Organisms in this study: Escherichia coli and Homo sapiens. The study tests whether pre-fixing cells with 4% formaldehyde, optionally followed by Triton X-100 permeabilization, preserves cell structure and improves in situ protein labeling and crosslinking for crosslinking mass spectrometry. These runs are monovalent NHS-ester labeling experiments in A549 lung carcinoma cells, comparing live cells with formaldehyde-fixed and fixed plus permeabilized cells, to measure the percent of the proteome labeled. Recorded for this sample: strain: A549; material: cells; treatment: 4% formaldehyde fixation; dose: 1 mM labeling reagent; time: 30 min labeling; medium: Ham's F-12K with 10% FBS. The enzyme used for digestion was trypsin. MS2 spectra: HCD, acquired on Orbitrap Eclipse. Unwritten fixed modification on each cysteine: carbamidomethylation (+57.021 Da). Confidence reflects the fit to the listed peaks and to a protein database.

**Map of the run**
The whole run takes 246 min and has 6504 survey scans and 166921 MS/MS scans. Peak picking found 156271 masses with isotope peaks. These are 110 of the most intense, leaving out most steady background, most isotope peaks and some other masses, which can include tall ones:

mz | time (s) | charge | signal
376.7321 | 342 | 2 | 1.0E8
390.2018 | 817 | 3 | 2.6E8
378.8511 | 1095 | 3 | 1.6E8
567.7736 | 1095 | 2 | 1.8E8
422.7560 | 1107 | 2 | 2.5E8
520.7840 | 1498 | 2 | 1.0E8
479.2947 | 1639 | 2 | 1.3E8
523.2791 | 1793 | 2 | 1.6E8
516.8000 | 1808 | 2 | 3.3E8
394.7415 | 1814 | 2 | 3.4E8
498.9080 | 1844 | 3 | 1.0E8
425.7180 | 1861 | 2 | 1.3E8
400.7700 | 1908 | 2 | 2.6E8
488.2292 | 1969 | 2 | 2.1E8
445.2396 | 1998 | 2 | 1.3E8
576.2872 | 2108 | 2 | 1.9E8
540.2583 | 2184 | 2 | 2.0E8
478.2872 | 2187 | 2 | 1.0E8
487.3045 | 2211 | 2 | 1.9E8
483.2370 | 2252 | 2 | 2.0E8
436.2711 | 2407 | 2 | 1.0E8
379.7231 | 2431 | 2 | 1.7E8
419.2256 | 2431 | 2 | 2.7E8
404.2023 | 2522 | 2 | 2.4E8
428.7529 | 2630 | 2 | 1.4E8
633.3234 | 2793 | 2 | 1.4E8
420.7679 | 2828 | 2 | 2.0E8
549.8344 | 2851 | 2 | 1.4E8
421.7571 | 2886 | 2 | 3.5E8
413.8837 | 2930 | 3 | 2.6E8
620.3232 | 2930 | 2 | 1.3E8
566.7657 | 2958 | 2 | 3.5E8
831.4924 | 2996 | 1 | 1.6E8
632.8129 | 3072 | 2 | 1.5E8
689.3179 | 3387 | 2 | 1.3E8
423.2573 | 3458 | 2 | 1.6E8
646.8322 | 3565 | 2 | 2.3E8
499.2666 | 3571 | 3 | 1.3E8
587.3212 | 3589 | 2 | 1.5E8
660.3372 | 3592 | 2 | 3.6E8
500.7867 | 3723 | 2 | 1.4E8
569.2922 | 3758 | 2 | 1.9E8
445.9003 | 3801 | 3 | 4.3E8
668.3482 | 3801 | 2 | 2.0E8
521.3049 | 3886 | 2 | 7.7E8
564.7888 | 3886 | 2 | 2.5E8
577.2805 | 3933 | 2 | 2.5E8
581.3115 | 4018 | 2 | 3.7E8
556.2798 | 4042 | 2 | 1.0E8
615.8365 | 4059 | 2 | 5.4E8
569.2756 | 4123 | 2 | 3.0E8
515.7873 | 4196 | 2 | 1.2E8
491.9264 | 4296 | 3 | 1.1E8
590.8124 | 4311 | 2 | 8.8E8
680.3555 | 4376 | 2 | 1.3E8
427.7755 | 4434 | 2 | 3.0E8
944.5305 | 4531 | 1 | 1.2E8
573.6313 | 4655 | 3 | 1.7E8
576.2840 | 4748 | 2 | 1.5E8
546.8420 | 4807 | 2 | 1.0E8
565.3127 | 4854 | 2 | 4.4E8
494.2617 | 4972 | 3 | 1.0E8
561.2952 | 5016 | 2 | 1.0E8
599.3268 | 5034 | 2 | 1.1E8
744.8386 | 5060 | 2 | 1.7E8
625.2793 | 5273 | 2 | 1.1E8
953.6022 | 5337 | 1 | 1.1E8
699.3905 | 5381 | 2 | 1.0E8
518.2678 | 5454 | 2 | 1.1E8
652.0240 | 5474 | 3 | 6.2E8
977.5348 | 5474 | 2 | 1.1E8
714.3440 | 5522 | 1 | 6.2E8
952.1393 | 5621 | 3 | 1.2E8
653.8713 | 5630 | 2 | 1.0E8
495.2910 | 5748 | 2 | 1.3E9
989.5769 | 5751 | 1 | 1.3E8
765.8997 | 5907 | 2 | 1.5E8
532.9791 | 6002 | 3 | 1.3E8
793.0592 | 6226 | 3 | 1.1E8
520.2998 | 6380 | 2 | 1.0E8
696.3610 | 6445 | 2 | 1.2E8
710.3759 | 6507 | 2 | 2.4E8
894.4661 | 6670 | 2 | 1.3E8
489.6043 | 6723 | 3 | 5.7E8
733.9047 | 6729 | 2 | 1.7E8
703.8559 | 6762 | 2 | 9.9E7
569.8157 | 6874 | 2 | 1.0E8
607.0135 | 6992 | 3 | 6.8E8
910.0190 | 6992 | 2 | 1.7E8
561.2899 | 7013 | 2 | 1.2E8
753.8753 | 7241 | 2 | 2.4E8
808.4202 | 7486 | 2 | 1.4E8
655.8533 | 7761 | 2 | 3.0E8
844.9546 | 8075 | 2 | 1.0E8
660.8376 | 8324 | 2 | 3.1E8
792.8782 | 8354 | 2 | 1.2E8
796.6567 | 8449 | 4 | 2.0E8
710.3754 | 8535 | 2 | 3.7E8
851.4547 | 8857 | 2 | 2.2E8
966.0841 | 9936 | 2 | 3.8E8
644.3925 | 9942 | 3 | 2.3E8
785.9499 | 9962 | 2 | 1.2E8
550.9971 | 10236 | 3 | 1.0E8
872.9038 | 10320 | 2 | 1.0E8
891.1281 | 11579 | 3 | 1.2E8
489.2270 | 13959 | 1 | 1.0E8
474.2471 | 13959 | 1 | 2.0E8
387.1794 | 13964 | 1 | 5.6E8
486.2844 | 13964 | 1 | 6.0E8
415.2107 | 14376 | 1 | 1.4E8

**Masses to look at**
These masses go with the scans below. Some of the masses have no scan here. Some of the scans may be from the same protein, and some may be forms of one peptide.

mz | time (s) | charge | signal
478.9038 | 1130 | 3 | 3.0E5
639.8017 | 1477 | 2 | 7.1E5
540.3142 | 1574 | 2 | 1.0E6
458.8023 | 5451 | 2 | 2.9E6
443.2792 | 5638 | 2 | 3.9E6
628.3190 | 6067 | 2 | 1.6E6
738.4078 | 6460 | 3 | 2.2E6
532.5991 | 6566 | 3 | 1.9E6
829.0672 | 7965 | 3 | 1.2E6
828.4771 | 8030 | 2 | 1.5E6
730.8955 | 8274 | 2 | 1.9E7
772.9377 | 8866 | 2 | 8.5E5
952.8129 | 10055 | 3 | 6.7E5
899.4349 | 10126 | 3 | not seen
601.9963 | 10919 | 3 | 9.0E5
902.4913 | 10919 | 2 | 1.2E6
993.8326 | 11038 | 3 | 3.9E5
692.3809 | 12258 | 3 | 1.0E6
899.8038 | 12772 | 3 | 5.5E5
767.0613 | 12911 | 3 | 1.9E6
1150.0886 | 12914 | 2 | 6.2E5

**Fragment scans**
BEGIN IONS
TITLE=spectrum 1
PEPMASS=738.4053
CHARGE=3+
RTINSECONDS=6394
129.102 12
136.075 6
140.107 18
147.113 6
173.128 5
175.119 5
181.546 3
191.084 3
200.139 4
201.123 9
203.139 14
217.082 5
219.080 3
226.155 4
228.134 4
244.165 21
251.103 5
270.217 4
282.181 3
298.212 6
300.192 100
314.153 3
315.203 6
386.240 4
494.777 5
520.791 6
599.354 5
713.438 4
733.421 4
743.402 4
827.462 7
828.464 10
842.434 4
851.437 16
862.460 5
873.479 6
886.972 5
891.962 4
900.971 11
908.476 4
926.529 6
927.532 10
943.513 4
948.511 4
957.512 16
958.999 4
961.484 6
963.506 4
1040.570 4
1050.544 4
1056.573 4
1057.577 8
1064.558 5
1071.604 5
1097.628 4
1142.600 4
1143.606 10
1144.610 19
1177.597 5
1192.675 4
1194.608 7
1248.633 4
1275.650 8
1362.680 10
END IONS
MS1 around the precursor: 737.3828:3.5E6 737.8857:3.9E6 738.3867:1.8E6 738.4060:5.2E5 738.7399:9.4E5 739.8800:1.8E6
Best hit: unknown
Several fragments fit a peptide of similar m/z: ISMSEVDLNVAAPK [z=2] - y(1) 147.113 | b(2) 201.123 | y(2) 244.165 | y(3) 315.203 | y(4) 386.240 | y(6) 599.354 | y(8) 827.462 | y(9) 926.529 | y(11) 1142.600

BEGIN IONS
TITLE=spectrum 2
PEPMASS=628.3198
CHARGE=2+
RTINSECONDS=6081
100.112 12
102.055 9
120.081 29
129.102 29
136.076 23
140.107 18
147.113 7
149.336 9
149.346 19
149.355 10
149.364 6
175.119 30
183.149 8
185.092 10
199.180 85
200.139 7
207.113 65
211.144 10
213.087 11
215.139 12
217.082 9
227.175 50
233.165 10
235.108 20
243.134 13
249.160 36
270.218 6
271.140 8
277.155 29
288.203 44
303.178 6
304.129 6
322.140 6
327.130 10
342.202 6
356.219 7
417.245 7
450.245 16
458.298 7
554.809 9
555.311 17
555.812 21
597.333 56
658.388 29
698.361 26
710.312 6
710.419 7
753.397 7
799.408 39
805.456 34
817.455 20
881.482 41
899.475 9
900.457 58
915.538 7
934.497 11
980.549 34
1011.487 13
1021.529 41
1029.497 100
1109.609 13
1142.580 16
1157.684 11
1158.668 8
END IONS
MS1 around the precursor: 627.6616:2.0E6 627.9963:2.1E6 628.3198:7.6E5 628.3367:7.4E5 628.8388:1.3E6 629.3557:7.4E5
Best hit: SFSEFGK(prop)LER, 0.90
Protein: Heterogeneous nuclear ribonucleoprotein R (HNRNPR, O43390)
Ion assignments: y(1) 175.119 | y(3) 417.245 | y(5) 658.388 | y(6) 805.456 | y(7) 934.497 | y(8) 1021.529 | b(2) 235.108 | b(3) 322.140 | b(3)-H2O 304.129 | a(2) 207.113 | immonium E 102.055 | immonium F 120.081

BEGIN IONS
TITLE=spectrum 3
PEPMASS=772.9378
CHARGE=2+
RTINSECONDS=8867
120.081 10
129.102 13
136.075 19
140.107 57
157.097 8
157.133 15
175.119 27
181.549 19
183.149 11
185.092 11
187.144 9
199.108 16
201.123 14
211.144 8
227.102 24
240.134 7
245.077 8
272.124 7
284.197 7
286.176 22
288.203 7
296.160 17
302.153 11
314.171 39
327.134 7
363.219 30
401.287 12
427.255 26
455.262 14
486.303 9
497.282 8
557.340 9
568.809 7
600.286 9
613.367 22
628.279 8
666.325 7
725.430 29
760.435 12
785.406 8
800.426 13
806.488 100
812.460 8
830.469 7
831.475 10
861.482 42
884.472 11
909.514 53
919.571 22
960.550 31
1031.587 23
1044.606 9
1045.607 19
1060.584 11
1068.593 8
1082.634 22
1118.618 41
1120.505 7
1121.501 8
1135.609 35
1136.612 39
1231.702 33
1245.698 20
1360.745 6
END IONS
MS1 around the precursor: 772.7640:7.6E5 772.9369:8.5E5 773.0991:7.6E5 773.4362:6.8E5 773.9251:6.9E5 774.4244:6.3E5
Best hit: K(prop)ELSAVTFPDIIR, 0.85; or anything else, 0.15
Protein: Signal transducer and activator of transcription 1-alpha/beta (STAT1, P42224)
Ion assignments: y(1) 175.119 | y(2) 288.203 | y(3) 401.287 | y(5) 613.367 | y(6) 760.435 | y(7) 861.482 | y(8) 960.550 | y(9) 1031.587 | y(10) 1118.618 | y(11) 1231.702 | y(12) 1360.745 | b(2) 314.171 | b(3) 427.255 | b(2)-H2O 296.160 | a(1) 157.133 | a(2) 286.176 | immonium F 120.081

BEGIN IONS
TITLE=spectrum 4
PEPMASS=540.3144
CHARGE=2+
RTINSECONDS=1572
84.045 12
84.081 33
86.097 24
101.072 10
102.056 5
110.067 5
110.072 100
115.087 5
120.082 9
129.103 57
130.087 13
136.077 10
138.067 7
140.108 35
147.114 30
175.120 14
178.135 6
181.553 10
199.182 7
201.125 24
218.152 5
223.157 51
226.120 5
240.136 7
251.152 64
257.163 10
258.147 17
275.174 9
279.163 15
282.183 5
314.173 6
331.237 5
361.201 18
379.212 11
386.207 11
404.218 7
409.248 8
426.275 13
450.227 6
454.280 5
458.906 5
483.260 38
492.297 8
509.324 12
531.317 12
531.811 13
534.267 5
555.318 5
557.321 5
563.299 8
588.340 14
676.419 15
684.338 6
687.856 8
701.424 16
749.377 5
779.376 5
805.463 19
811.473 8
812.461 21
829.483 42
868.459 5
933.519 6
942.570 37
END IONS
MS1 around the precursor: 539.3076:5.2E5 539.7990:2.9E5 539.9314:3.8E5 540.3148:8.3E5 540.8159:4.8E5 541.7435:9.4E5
Best hit: HLQLK(prop)EQK, 0.90
Protein: Signal transducer and activator of transcription 1-alpha/beta (STAT1, P42224)
Ion assignments: y(1) 147.114 | y(2) 275.174 | y(3) 404.218 | y(4) 588.340 | y(5) 701.424 | y(6) 829.483 | y(7) 942.570 | b(2) 251.152 | b(3) 379.212 | b(4) 492.297 | b(5) 676.419 | b(6) 805.463 | b(7) 933.519 | y(1)-H2O 129.103 | y(1)-NH3 130.087 | y(2)-H2O 257.163 | y(2)-NH3 258.147 | y(3)-H2O 386.207 | y(6)-H2O 811.473 | y(6)-NH3 812.461 | b(3)-H2O 361.201 | a(2) 223.157 | precursor-H2O^2 531.317 | internal K(prop)E 314.173 | internal QLK(prop) 426.275 | internal QLK(prop)E 555.318 | immonium E-H2O 84.045 | immonium K-NH3 84.081 | immonium L/I 86.097 | immonium Q 101.072 | immonium E 102.056 | immonium H 110.072

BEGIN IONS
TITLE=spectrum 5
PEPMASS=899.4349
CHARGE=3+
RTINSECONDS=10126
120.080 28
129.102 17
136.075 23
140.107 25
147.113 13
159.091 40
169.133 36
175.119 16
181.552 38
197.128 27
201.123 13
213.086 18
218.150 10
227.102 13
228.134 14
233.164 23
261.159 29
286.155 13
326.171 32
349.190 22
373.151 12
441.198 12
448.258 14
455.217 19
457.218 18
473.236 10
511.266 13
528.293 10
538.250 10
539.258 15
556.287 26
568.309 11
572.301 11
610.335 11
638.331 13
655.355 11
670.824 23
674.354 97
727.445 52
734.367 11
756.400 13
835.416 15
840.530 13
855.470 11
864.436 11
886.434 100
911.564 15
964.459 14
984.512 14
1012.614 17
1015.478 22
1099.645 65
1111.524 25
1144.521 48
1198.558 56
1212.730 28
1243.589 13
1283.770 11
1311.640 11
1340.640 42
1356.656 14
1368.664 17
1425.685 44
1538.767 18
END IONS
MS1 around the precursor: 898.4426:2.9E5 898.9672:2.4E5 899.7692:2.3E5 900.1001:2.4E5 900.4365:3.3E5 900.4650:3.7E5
Best hit: VWGNVVTVEWADPVEEPDPEVMAK, 0.99
Protein: Heterogeneous nuclear ribonucleoprotein R (HNRNPR, O43390)
Ion assignments: y(1) 147.113 | y(2) 218.150 | y(3) 349.190 | y(4) 448.258 | y(6) 674.354 | y(8) 886.434 | y(9) 1015.478 | y(10) 1144.521 | y(11) 1243.589 | y(12) 1340.640 | y(12)^2 670.824 | b(2) 286.155 | b(4) 457.218 | b(5) 556.287 | b(6) 655.355 | b(7) 756.400 | b(8) 855.470 | b(9) 984.512 | b(12) 1356.656 | y(1)-H2O 129.102 | y(2)-NH3 201.123 | b(5)-NH3 539.258 | b(6)-NH3 638.331 | a(5) 528.293 | internal PV-CO 169.133 | internal PV 197.128 | internal DP 213.086 | internal EP 227.102 | internal PVE 326.171 | internal WAD 373.151 | internal DPVE 441.198 | internal PDPEV 538.250 | immonium W 159.091
Likely also present: LSLSNAISTALPLTQLR [z=2] - y(1) 175.119 | y(6) 727.445 | y(7) 840.530 | y(8) 911.564 | y(9) 1012.614 | y(10) 1099.645 | y(11) 1212.730 | y(12) 1283.770

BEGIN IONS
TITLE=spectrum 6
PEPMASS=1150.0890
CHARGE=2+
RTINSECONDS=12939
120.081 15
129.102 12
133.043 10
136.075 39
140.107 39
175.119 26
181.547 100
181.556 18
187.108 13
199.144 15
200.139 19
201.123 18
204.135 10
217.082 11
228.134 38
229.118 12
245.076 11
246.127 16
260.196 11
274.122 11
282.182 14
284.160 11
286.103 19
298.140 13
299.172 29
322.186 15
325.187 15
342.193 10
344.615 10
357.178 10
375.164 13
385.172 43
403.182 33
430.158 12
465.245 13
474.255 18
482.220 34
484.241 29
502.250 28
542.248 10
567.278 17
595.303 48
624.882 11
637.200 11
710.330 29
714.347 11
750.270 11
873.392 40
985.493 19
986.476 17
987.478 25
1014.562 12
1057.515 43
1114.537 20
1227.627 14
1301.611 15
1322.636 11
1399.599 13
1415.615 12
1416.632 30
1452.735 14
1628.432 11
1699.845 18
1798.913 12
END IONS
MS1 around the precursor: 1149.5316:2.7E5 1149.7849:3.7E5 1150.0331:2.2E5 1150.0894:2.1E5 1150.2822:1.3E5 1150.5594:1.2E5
Best hit: NLATTVTEEILEK(prop)SFSEFGK, 0.80; or anything else, 0.20
Protein: Heterogeneous nuclear ribonucleoprotein R (HNRNPR, O43390), if the peptide is right
Ion assignments: y(2) 204.135 | y(5) 567.278 | y(6) 714.347 | y(8) 985.493 | y(9) 1114.537 | y(10) 1227.627 | y(14) 1699.845 | y(15) 1798.913 | b(2) 228.134 | b(3) 299.172 | y(1)-H2O 129.102 | y(2)-NH3 187.108 | y(12)-NH3 1452.735 | b(5)-NH3 484.241 | a(2) 200.139 | immonium F 120.081

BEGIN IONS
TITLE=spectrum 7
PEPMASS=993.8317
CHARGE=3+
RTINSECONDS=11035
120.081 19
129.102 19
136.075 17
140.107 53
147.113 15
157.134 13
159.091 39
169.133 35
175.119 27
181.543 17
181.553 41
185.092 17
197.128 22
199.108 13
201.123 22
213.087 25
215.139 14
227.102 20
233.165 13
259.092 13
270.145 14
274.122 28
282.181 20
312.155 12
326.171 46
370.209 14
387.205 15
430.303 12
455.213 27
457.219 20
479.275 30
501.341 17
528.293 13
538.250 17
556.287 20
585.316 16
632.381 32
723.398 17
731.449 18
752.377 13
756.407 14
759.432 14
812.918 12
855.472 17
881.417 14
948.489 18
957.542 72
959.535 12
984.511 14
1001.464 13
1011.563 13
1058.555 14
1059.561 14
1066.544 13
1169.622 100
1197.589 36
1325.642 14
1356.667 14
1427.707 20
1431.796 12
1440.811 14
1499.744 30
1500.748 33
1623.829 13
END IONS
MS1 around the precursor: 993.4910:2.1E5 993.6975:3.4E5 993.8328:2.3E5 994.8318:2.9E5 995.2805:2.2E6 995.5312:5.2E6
Against scan 5, this peptide measures about 283.19 Da heavier. Shared peaks include scan 5's b(4), b(5), b(7), b(8), b(9), b(12) and y(1). Shifted by that mass: scan 5's y(2) to 501.341 (y(4) here), y(3) to 632.381 (y(5) here), y(4) to 731.449 (y(6) here), y(6) to 957.542 (y(8) here), y(8) to 1169.622 (y(10) here).
Best hit: VWGNVVTVEWADPVEEPDPEVMAK(prop)VK, 0.90
Protein: Heterogeneous nuclear ribonucleoprotein R (HNRNPR, O43390)
Ion assignments: y(1) 147.113 | y(3) 430.303 | y(4) 501.341 | y(5) 632.381 | y(6) 731.449 | y(8) 957.542 | y(8)^2 479.275 | y(10) 1169.622 | y(10)^2 585.316 | y(12) 1427.707 | y(14) 1623.829 | b(4) 457.219 | b(5) 556.287 | b(7) 756.407 | b(8) 855.472 | b(9) 984.511 | b(12) 1356.667 | y(1)-H2O 129.102 | a(5) 528.293 | internal DPV 312.155 | internal PVE 326.171 | internal GNVV 370.209 | internal MAK(prop) 387.205 | internal PVEE 455.213 | internal PDPEV 538.250 | immonium W 159.091

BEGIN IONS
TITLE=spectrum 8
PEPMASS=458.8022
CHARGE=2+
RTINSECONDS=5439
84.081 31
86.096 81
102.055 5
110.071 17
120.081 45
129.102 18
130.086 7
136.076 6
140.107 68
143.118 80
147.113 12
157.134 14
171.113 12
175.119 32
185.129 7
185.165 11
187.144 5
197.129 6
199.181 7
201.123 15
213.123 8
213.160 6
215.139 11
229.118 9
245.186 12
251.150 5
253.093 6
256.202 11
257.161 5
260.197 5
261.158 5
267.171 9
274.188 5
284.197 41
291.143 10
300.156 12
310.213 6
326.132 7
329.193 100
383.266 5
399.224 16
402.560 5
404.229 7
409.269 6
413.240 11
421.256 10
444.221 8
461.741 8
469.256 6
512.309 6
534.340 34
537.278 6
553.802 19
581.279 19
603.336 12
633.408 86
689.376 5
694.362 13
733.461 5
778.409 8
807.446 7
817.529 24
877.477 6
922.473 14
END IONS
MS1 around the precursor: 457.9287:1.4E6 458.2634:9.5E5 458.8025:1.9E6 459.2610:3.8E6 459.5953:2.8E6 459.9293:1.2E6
Best hit: VK(prop)VLFVR, 0.90
Protein: Heterogeneous nuclear ribonucleoprotein R (HNRNPR, O43390) (or a close relative)
Ion assignments: y(1) 175.119 | y(2) 274.188 | y(3) 421.256 | y(4) 534.340 | y(5) 633.408 | y(6) 817.529 | y(6)^2 409.269 | b(2) 284.197 | b(3) 383.266 | y(2)-NH3 257.161 | y(3)-NH3 404.229 | b(2)-NH3 267.171 | a(2) 256.202 | immonium L/I 86.096 | immonium F 120.081

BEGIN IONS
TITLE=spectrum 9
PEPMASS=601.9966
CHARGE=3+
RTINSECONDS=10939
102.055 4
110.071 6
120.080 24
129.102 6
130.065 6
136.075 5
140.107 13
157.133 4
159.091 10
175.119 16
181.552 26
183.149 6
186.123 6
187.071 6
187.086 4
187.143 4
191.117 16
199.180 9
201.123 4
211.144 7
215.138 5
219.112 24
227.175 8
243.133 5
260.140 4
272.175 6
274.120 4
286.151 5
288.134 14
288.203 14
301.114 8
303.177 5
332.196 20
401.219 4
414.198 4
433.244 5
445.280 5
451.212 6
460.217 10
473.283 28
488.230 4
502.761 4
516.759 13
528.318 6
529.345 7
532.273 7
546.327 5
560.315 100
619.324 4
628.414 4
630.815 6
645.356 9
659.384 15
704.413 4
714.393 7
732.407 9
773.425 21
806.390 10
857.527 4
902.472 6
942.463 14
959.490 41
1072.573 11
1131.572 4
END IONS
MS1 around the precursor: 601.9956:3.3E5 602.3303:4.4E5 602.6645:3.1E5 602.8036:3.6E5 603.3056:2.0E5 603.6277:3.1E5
Best hit: FALITWIGENVSGLQR, 0.99
Protein: Coactosin-like protein (COTL1, Q14019)
Ion assignments: y(1) 175.119 | y(2) 303.177 | y(4) 473.283 | y(5) 560.315 | y(6) 659.384 | y(7) 773.425 | y(8) 902.472 | y(9) 959.490 | y(10) 1072.573 | b(2) 219.112 | b(3) 332.196 | b(4) 445.280 | b(5) 546.327 | b(6) 732.407 | y(2)-NH3 286.151 | y(9)-NH3 942.463 | b(5)-H2O 528.318 | b(6)-H2O 714.393 | a(2) 191.117 | a(6) 704.413 | internal GE 187.071 | internal IT-CO 187.143 | internal LI-CO 199.180 | internal IT 215.138 | internal LI 227.175 | internal TW-CO 260.140 | internal TW 288.134 | internal GEN 301.114 | internal ITW 401.219 | internal IGEN 414.198 | immonium E 102.055 | immonium F 120.080 | immonium W 159.091

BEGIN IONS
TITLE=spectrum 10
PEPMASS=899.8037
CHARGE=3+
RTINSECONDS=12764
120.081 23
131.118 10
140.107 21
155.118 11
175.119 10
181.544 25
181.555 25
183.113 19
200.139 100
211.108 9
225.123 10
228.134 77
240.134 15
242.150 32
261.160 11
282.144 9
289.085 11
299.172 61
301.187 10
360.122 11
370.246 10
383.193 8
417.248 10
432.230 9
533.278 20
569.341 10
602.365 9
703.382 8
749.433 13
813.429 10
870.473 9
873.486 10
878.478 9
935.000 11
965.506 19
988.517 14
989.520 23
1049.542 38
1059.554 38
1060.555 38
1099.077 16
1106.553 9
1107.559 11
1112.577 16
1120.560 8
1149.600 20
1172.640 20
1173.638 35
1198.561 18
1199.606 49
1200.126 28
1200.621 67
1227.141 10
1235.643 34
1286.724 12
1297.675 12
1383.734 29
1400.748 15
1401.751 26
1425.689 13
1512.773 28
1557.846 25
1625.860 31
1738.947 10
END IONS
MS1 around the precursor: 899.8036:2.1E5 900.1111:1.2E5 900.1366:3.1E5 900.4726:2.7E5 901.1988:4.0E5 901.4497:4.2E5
Best hit: NLATTVTEEILEK(prop)SFSEFGKLER, 0.90
Protein: Heterogeneous nuclear ribonucleoprotein R (HNRNPR, O43390)
Ion assignments: y(1) 175.119 | y(3) 417.248 | y(5) 602.365 | y(6) 749.433 | y(7) 878.478 | y(8) 965.506 | y(9) 1112.577 | y(10) 1199.606 | y(11) 1383.734 | y(12) 1512.773 | y(13) 1625.860 | y(13)^2 813.429 | y(14) 1738.947 | y(17)^2 1049.542 | y(18)^2 1099.077 | y(19)^2 1149.600 | y(20)^2 1200.126 | y(21)^2 1235.643 | b(2) 228.134 | b(3) 299.172 | y(21)-NH3^2 1227.141 | b(2)-NH3 211.108 | b(3)-NH3 282.144 | b(4)-NH3 383.193 | a(2) 200.139 | immonium F 120.081 | y(20)^2+i 1200.621

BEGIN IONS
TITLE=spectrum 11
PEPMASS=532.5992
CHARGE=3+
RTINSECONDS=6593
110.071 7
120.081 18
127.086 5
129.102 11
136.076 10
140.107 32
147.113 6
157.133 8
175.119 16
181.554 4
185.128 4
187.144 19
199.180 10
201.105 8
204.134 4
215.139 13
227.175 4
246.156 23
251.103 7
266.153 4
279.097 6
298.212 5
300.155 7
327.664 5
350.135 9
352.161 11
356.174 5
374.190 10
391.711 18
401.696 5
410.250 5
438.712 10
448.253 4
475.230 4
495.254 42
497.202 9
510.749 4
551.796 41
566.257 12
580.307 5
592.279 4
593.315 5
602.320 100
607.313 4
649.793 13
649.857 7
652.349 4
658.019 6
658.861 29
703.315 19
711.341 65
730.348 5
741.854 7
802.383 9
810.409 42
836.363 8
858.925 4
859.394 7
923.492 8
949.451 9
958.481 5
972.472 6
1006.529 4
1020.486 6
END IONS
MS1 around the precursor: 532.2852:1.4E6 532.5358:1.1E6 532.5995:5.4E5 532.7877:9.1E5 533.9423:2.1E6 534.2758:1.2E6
Best hit: LK(prop)DYAFVHFEDR, 0.90
Protein: Heterogeneous nuclear ribonucleoprotein R (HNRNPR, O43390)
Ion assignments: y(1) 175.119 | y(4) 566.257 | y(5) 703.315 | y(5)^2 352.161 | y(6) 802.383 | y(6)^2 401.696 | y(7) 949.451 | y(7)^2 475.230 | y(8) 1020.486 | y(8)^2 510.749 | y(9)^2 592.279 | y(10)^2 649.793 | y(11)^2 741.854 | b(2) 298.212 | b(11)^2 711.341 | internal DYA 350.135 | internal DYAF 497.202 | immonium H 110.071 | immonium F 120.081 | immonium Y 136.076

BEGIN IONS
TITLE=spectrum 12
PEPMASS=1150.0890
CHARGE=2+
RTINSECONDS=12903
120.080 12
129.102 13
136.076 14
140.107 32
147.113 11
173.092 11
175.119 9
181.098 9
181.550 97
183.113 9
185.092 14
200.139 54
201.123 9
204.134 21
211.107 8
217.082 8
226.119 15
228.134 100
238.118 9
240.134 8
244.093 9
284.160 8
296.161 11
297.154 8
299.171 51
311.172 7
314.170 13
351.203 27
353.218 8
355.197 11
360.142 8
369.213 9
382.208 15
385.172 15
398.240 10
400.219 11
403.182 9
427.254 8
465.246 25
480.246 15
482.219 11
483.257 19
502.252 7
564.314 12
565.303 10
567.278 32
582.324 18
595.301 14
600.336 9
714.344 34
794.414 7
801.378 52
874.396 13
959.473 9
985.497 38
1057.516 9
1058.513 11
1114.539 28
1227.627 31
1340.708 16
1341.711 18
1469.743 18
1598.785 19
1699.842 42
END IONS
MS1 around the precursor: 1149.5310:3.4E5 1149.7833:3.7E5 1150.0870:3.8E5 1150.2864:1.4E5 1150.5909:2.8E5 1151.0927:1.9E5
Relative to scan 10, the neutral mass is about 398.23 Da lighter. The peaks in common include that scan's b(2) and b(3). Moved by the same mass: that scan's y(5) to 204.134 (y(2) here), y(6) to 351.203 (y(3) here), y(7) to 480.246 (y(4) here), y(8) to 567.278 (y(5) here), y(9) to 714.344 (y(6) here).
Best hit: NLATTVTEEILEK(prop)SFSEFGK, 0.90
Protein: Heterogeneous nuclear ribonucleoprotein R (HNRNPR, O43390)
Ion assignments: y(1) 147.113 | y(2) 204.134 | y(3) 351.203 | y(4) 480.246 | y(5) 567.278 | y(6) 714.344 | y(7) 801.378 | y(8) 985.497 | y(9) 1114.539 | y(10) 1227.627 | y(11) 1340.708 | y(12) 1469.743 | y(13) 1598.785 | y(14) 1699.842 | b(2) 228.134 | b(3) 299.171 | b(4) 400.219 | b(6) 600.336 | b(9) 959.473 | y(1)-H2O 129.102 | b(2)-NH3 211.107 | b(4)-H2O 382.208 | b(5)-H2O 483.257 | b(6)-H2O 582.324 | a(2) 200.139 | internal AT 173.092 | internal TV-H2O 183.113 | internal TV 201.123 | internal SE 217.082 | internal EK(prop)-H2O 296.161 | internal EK(prop) 314.170 | internal TEE 360.142 | internal LEK(prop) 427.254 | immonium F 120.080 | y(11)+i 1341.711

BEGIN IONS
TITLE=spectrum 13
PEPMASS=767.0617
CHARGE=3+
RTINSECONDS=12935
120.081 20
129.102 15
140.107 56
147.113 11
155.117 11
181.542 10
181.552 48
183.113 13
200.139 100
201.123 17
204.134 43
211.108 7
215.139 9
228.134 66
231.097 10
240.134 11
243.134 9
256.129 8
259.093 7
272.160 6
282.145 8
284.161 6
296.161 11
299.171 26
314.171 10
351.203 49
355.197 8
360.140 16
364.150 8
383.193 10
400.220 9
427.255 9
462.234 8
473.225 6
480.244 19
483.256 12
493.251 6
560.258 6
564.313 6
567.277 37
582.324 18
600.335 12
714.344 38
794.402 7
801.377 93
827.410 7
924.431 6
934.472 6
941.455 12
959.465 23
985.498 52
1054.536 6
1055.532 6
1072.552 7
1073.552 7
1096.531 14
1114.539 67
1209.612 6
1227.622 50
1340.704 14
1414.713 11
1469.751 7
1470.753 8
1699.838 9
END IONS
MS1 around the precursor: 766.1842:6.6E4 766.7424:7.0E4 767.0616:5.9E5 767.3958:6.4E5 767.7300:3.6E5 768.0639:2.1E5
The same neutral mass as scan 12, in a different charge state. Recurring here: scan 12's y(6), y(7), y(8), y(9), y(10), y(11), y(12) and y(14).
Best hit: NLATTVTEEILEK(prop)SFSEFGK, 0.90
Protein: Heterogeneous nuclear ribonucleoprotein R (HNRNPR, O43390)
Ion assignments: y(1) 147.113 | y(2) 204.134 | y(3) 351.203 | y(4) 480.244 | y(5) 567.277 | y(6) 714.344 | y(7) 801.377 | y(8) 985.498 | y(8)^2 493.251 | y(9) 1114.539 | y(10) 1227.622 | y(11) 1340.704 | y(12) 1469.751 | y(14) 1699.838 | b(2) 228.134 | b(3) 299.171 | b(4) 400.220 | b(6) 600.335 | b(9) 959.465 | b(10) 1072.552 | y(1)-H2O 129.102 | y(4)-H2O 462.234 | y(9)-H2O 1096.531 | y(10)-H2O 1209.612 | b(2)-NH3 211.108 | b(3)-NH3 282.145 | b(4)-NH3 383.193 | b(5)-H2O 483.256 | b(6)-H2O 582.324 | b(9)-H2O 941.455 | b(10)-H2O 1054.536 | b(10)-NH3 1055.532 | a(2) 200.139 | internal TV-H2O 183.113 | internal TV 201.123 | internal EI-CO 215.139 | internal TE 231.097 | internal EI 243.134 | internal EE 259.093 | internal K(prop)S 272.160 | internal EK(prop)-H2O 296.161 | internal EK(prop) 314.171 | internal TEE 360.140 | internal FSE 364.150 | internal LEK(prop) 427.255 | internal TEEI 473.225 | immonium F 120.081 | b(10)+i 1073.552 | y(12)+i 1470.753

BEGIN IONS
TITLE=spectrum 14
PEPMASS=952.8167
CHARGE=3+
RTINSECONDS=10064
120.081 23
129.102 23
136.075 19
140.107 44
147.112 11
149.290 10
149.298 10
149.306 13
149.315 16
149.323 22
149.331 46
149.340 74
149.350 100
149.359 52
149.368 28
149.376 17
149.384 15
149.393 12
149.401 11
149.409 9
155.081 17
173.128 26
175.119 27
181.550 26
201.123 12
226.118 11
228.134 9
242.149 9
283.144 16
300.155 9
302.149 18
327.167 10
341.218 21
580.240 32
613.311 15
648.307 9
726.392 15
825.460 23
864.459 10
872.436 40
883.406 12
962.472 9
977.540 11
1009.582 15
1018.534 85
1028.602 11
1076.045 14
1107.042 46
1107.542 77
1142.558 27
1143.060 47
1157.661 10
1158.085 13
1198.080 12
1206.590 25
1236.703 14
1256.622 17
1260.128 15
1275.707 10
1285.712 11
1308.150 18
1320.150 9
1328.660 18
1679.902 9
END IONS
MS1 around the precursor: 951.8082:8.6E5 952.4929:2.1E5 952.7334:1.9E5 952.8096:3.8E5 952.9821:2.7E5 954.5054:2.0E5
Best hit: AGLPGFYDPCVGEEKNLK(prop)VLYQFR, 0.40; or anything else, 0.60
Protein: DnaJ homolog subfamily C member 11 (DNAJC11, Q9NVH1), if the peptide is right
Ion assignments: y(1) 175.119 | y(4) 613.311 | y(5) 726.392 | y(6) 825.460 | y(7) 1009.582 | y(9) 1236.703 | y(13) 1679.902 | y(16)^2 1018.534 | y(17)^2 1076.045 | y(21)^2 1308.150 | y(21)^3 872.436 | b(3) 242.149 | immonium F 120.081 | immonium Y 136.075

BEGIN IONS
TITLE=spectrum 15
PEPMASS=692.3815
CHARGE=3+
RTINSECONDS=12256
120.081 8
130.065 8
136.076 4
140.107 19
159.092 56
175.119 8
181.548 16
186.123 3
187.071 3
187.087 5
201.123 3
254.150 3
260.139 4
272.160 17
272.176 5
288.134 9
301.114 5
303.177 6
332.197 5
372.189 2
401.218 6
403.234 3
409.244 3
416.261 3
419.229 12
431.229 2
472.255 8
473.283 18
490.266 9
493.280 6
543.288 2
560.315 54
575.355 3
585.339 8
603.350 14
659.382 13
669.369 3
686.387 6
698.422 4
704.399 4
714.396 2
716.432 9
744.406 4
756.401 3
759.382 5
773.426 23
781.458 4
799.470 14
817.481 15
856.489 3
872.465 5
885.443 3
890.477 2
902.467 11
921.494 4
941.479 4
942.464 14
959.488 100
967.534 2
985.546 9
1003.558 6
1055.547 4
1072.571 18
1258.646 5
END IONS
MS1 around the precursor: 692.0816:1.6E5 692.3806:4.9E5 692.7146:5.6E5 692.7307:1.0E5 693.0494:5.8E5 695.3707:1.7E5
Against scan 9, the neutral mass is about 271.15 Da heavier. The peaks in common include scan 9's y(2), y(4), y(5), y(6), y(7), y(8), y(9) and y(10). Moved by the same mass: that scan's b(2) to 490.266 (b(4) here), b(3) to 603.350 (b(5) here), b(4) to 716.432 (b(6) here), b(5) to 817.481 (b(7) here), b(6) to 1003.558 (b(8) here).
Best hit: SK(prop)FALITWIGENVSGLQR, 0.90
Protein: Coactosin-like protein (COTL1, Q14019)
Ion assignments: y(1) 175.119 | y(2) 303.177 | y(3) 416.261 | y(4) 473.283 | y(5) 560.315 | y(6) 659.382 | y(7) 773.426 | y(8) 902.467 | y(9) 959.488 | y(10) 1072.571 | y(11) 1258.646 | b(2) 272.160 | b(3) 419.229 | b(4) 490.266 | b(5) 603.350 | b(6) 716.432 | b(7) 817.481 | b(7)^2 409.244 | b(8) 1003.558 | y(5)-NH3 543.288 | y(7)-NH3 756.401 | y(8)-NH3 885.443 | y(9)-H2O 941.479 | y(9)-NH3 942.464 | y(10)-NH3 1055.547 | b(2)-H2O 254.150 | b(3)-H2O 401.218 | b(4)-H2O 472.255 | b(5)-H2O 585.339 | b(6)-H2O 698.422 | b(7)-H2O 799.470 | b(8)-H2O 985.546 | b(8)-H2O^2 493.280 | a(5) 575.355 | internal GE 187.071 | internal TW-CO 260.139 | internal TW 288.134 | internal GEN 301.114 | internal K(prop)F 332.197 | internal K(prop)FA 403.234 | immonium F 120.081 | immonium W 159.092

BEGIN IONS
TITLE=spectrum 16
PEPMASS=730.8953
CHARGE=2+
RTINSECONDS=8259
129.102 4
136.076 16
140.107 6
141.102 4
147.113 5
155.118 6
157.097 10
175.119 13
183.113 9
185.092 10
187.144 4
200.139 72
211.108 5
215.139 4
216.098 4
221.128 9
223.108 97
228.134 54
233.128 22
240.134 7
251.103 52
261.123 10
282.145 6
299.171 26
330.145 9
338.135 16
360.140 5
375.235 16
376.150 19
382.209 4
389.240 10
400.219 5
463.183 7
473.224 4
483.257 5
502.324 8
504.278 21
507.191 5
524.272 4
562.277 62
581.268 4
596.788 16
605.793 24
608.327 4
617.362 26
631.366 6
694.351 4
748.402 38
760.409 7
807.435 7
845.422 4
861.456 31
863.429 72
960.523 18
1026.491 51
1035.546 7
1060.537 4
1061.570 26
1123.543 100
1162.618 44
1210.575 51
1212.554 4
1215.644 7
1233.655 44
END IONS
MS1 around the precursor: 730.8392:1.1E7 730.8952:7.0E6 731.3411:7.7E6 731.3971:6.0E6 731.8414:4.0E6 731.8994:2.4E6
Against scan 13, the neutral mass is about 838.39 Da lighter. The peaks in common include that scan's b(2), b(3), b(4) and y(1). Shifted by that mass: that scan's y(10) to 389.240 (y(3) here), y(11) to 502.324 (y(4) here), y(12) to 631.366 (y(5) here), y(14) to 861.456 (y(7) here).
Best hit: NLATTVTEEILEK, 0.99
Protein: Heterogeneous nuclear ribonucleoprotein R (HNRNPR, O43390)
Ion assignments: y(1) 147.113 | y(3) 389.240 | y(4) 502.324 | y(5) 631.366 | y(6) 760.409 | y(7) 861.456 | y(8) 960.523 | y(9) 1061.570 | y(10) 1162.618 | y(11) 1233.655 | b(2) 228.134 | b(3) 299.171 | b(4) 400.219 | y(1)-H2O 129.102 | y(11)-H2O 1215.644 | y(11)-H2O^2 608.327 | b(2)-NH3 211.108 | b(3)-NH3 282.145 | b(4)-H2O 382.209 | b(5)-H2O 483.257 | a(2) 200.139 | internal TEE 360.140 | internal TEEI 473.224
Likely also present: SYSPYDMLESIR [z=2] - y(1) 175.119 | b(2) 251.103 | b(3) 338.135 | y(3) 375.235 | y(4) 504.278 | y(5) 617.362 | y(6) 748.402 | y(7) 863.429 | y(8) 1026.491 | y(9) 1123.543 | y(10) 1210.575

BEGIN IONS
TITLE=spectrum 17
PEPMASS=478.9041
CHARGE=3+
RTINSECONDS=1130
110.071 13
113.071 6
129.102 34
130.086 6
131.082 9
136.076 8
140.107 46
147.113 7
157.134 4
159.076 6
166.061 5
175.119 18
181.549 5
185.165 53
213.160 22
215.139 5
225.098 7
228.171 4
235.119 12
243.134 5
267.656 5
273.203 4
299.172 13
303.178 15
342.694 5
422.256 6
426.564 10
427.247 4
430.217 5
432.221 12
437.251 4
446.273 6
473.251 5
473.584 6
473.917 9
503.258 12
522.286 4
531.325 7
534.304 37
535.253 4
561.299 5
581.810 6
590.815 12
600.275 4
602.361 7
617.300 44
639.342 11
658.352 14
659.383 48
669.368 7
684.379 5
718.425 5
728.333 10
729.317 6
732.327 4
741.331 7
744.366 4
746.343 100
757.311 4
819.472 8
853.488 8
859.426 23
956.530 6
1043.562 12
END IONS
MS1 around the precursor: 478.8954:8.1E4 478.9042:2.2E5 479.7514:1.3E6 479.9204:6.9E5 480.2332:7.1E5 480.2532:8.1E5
Best hit: KADGYNQPDSK(prop)R, 0.40; or anything else, 0.60
Protein: Heterogeneous nuclear ribonucleoprotein R (HNRNPR, O43390) (or a close relative), if the peptide is right
Ion assignments: y(1) 175.119 | y(3) 446.273 | y(4) 561.299 | y(5) 658.352 | b(5) 535.253 | immonium Y 136.076

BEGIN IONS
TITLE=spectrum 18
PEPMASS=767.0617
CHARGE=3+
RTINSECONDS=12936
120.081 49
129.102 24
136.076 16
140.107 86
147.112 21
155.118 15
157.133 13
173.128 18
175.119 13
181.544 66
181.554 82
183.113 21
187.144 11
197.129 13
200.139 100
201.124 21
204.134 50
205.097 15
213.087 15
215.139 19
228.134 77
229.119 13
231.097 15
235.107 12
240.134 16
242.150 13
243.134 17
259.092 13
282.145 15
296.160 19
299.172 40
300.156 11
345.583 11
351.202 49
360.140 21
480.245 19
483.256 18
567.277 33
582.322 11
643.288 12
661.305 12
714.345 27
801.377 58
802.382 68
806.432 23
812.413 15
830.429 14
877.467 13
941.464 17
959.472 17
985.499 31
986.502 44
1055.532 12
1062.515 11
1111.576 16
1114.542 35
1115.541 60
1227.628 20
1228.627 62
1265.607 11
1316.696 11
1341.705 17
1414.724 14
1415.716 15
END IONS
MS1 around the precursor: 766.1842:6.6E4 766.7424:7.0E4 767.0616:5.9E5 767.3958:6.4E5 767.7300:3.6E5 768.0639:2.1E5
Same precursor as scan 13 and at about the same time. Shared peaks include scan 13's y(3), y(4), y(5), y(6), y(7), y(8), y(9) and y(10).
Best hit: NLATTVTEEILEK(prop)SFSEFGK, 0.90
Protein: Heterogeneous nuclear ribonucleoprotein R (HNRNPR, O43390)
Ion assignments: y(1) 147.112 | y(2) 204.134 | y(3) 351.202 | y(4) 480.245 | y(5) 567.277 | y(6) 714.345 | y(7) 801.377 | y(8) 985.499 | y(9) 1114.542 | y(10) 1227.628 | b(2) 228.134 | b(3) 299.172 | b(8) 830.429 | b(9) 959.472 | y(1)-H2O 129.102 | b(3)-NH3 282.145 | b(5)-H2O 483.256 | b(6)-H2O 582.322 | b(8)-H2O 812.413 | b(9)-H2O 941.464 | b(10)-NH3 1055.532 | a(2) 200.139 | internal TV-CO 173.128 | internal TV-H2O 183.113 | internal TV 201.124 | internal FG 205.097 | internal TE-H2O 213.087 | internal EI-CO 215.139 | internal TE 231.097 | internal SF 235.107 | internal EI 243.134 | internal EE 259.092 | internal TEE 360.140 | immonium F 120.081

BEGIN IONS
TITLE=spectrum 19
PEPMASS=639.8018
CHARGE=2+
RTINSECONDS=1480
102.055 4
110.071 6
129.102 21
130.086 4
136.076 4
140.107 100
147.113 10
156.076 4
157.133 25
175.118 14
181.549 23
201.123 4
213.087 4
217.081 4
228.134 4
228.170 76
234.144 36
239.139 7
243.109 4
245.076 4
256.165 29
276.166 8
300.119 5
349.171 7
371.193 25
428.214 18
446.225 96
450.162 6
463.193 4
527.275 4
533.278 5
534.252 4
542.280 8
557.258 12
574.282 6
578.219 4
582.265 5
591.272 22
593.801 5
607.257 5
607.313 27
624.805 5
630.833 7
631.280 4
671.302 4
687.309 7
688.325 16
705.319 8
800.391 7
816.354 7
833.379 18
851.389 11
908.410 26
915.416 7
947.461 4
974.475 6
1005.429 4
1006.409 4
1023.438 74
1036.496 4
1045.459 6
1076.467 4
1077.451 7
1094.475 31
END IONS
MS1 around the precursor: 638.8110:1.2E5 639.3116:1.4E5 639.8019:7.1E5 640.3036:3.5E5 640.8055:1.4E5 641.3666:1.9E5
Best hit: (prop)-KADGYNQPDSK, 0.60; or K(prop)ADGYNQPDSK, 0.30
The peaks do not settle the modification site.
Protein: Heterogeneous nuclear ribonucleoprotein R (HNRNPR, O43390) (or a close relative)
Ion assignments (first sequence): y(1) 147.113 | y(2) 234.144 | y(3) 349.171 | y(4) 446.225 | y(5) 574.282 | y(6) 688.325 | y(7) 851.389 | y(8) 908.410 | y(9) 1023.438 | y(10) 1094.475 | b(2) 256.165 | b(3) 371.193 | b(4) 428.214 | b(5) 591.272 | b(6) 705.319 | b(7) 833.379 | b(9) 1045.459 | y(1)-H2O 129.102 | y(1)-NH3 130.086 | y(5)-NH3 557.258 | y(6)-NH3 671.302 | y(9)-H2O 1005.429 | y(9)-NH3 1006.409 | y(10)-H2O 1076.467 | y(10)-NH3 1077.451 | b(2)-NH3 239.139 | b(6)-H2O 687.309 | b(7)-NH3 816.354 | a(1) 157.133 | a(2) 228.170 | internal PD 213.087 | internal NQ 243.109 | internal PDS 300.119 | internal DGYN 450.162 | internal GYNQ 463.193 | immonium Y 136.076

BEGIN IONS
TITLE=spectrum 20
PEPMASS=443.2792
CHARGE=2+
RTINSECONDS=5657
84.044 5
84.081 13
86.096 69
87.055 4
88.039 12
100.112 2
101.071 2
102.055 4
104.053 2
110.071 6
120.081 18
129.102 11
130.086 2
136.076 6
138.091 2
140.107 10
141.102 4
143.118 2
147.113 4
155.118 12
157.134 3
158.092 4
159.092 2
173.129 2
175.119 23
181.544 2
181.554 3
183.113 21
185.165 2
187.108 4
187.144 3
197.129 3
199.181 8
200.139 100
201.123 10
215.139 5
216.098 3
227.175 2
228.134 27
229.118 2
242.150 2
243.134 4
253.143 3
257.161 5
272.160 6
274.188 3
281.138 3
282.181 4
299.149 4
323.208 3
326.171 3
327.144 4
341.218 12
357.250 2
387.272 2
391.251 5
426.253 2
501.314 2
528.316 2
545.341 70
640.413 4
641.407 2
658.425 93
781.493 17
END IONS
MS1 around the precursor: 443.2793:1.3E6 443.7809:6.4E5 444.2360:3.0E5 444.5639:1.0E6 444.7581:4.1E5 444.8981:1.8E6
Best hit: NLIKELR, 0.30; or NLLTGLVR, 0.30; or anything else, 0.40
More than one sequence is compatible with the scan.
Ion assignments (first sequence): y(1) 175.119 | y(4) 545.341 | y(5) 658.425 | b(2) 228.134 | b(3) 341.218 | y(1)-NH3 158.092 | y(4)-NH3 528.316 | y(5)-H2O 640.413 | b(3)-H2O 323.208 | a(1) 87.055 | a(2) 200.139 | internal LI-CO 199.181 | internal EL-CO 215.139 | internal LI 227.175 | internal EL 243.134 | immonium E-H2O 84.044 | immonium K-NH3 84.081 | immonium L/I 86.096 | immonium E 102.055

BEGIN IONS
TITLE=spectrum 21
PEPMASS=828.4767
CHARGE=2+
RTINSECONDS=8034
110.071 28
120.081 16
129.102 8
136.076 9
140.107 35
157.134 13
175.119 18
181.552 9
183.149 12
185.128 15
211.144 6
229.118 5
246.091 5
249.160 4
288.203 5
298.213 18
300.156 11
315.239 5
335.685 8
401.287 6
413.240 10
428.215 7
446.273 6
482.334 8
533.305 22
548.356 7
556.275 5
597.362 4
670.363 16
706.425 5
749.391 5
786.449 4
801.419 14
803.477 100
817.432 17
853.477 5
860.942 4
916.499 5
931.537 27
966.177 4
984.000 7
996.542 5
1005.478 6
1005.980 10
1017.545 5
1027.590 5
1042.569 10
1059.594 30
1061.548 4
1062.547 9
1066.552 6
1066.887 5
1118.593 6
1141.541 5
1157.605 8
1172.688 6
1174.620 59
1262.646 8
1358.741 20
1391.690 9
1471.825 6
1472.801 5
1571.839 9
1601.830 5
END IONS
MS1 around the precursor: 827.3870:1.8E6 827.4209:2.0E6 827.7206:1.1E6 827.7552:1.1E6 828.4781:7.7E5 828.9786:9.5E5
Best hit: ALLK(prop)DQQPGTFLLR, 0.90
Protein: Signal transducer and activator of transcription 1-alpha/beta (STAT1, P42224)
Ion assignments: y(1) 175.119 | y(2) 288.203 | y(3) 401.287 | y(4) 548.356 | y(6) 706.425 | y(7) 803.477 | y(8) 931.537 | y(9) 1059.594 | y(10) 1174.620 | y(11) 1358.741 | y(12) 1471.825 | b(2) 185.128 | b(3) 298.213 | b(4) 482.334 | b(5) 597.362 | b(7) 853.477 | y(7)-NH3 786.449 | y(9)-NH3 1042.569 | y(10)-NH3 1157.605 | a(2) 157.134 | internal K(prop)D 300.156 | internal LK(prop)D 413.240 | internal K(prop)DQ 428.215 | internal K(prop)DQQ 556.275 | immonium F 120.081

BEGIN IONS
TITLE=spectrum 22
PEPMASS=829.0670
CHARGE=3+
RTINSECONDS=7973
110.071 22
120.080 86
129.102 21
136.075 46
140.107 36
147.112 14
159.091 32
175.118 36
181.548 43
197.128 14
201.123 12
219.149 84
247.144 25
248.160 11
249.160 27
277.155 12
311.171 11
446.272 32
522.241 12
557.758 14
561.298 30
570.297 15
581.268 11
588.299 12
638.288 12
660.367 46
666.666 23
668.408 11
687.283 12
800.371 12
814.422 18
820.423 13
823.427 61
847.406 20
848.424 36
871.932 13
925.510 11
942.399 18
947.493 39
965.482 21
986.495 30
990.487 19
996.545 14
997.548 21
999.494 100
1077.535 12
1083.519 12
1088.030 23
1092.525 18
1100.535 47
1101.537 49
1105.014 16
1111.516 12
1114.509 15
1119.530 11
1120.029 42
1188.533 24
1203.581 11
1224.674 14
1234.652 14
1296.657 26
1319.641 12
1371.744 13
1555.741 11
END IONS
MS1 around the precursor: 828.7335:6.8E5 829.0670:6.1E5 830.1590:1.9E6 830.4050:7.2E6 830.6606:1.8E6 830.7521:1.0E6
Best hit: no confident match
Several fragments fit a peptide of similar m/z: FVDGLM(ox)IHSGDPVNYYVDTAVR [z=3] - y(1) 175.118 | b(2) 247.144 | y(4) 446.272 | y(5) 561.298 | y(6) 660.367 | y(7) 823.427 | y(8) 986.495 | y(9) 1100.535 | b(11) 1188.533 | y(11) 1296.657 | y(14) 1555.741

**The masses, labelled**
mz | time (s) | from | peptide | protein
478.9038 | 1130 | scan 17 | KADGYNQPDSK(prop)R (only a guess) | HNRNPR (or a close relative), if the peptide is right
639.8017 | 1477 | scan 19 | (prop)-KADGYNQPDSK (site uncertain) | HNRNPR (or a close relative)
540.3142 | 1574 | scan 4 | HLQLK(prop)EQK | STAT1
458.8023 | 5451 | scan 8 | VK(prop)VLFVR | HNRNPR (or a close relative)
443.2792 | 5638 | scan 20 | NLIKELR (only a guess) | -
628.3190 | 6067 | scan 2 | SFSEFGK(prop)LER | HNRNPR
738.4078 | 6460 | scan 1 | unassigned | -
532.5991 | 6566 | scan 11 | LK(prop)DYAFVHFEDR | HNRNPR
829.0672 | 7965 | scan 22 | unassigned | -
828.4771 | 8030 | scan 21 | ALLK(prop)DQQPGTFLLR | STAT1
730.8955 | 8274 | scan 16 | NLATTVTEEILEK | HNRNPR
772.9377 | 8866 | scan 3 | K(prop)ELSAVTFPDIIR | STAT1
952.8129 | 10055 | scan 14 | AGLPGFYDPCVGEEKNLK(prop)VLYQFR (only a guess) | DNAJC11, if the peptide is right
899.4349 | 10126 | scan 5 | VWGNVVTVEWADPVEEPDPEVMAK | HNRNPR
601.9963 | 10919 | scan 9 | FALITWIGENVSGLQR | COTL1
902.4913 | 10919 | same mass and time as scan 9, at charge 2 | FALITWIGENVSGLQR | COTL1
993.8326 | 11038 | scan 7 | VWGNVVTVEWADPVEEPDPEVMAK(prop)VK | HNRNPR
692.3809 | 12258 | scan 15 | SK(prop)FALITWIGENVSGLQR | COTL1
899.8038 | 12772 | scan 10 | NLATTVTEEILEK(prop)SFSEFGKLER | HNRNPR
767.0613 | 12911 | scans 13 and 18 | NLATTVTEEILEK(prop)SFSEFGK | HNRNPR
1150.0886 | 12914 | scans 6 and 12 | NLATTVTEEILEK(prop)SFSEFGK | HNRNPR

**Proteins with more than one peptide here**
- Scans 2, 5, 7, 8, 10, 11, 12, 13, 16, 18 and 19: 9 peptides of Heterogeneous nuclear ribonucleoprotein R (HNRNPR, O43390). These scans cover residues 316-369, 373-384 and 574-584 of its 633 residues. 2 of the peptides could also come from a close relative. Scans 6 and 17 may belong here too.
- Scans 3, 4 and 21: 3 peptides of Signal transducer and activator of transcription 1-alpha/beta (STAT1, P42224). These scans cover residues 406-413, 589-602 and 637-649 of its 750 residues.
- Scans 9 and 15: 2 peptides of Coactosin-like protein (COTL1, Q14019). These scans cover residues 74-91 of its 142 residues.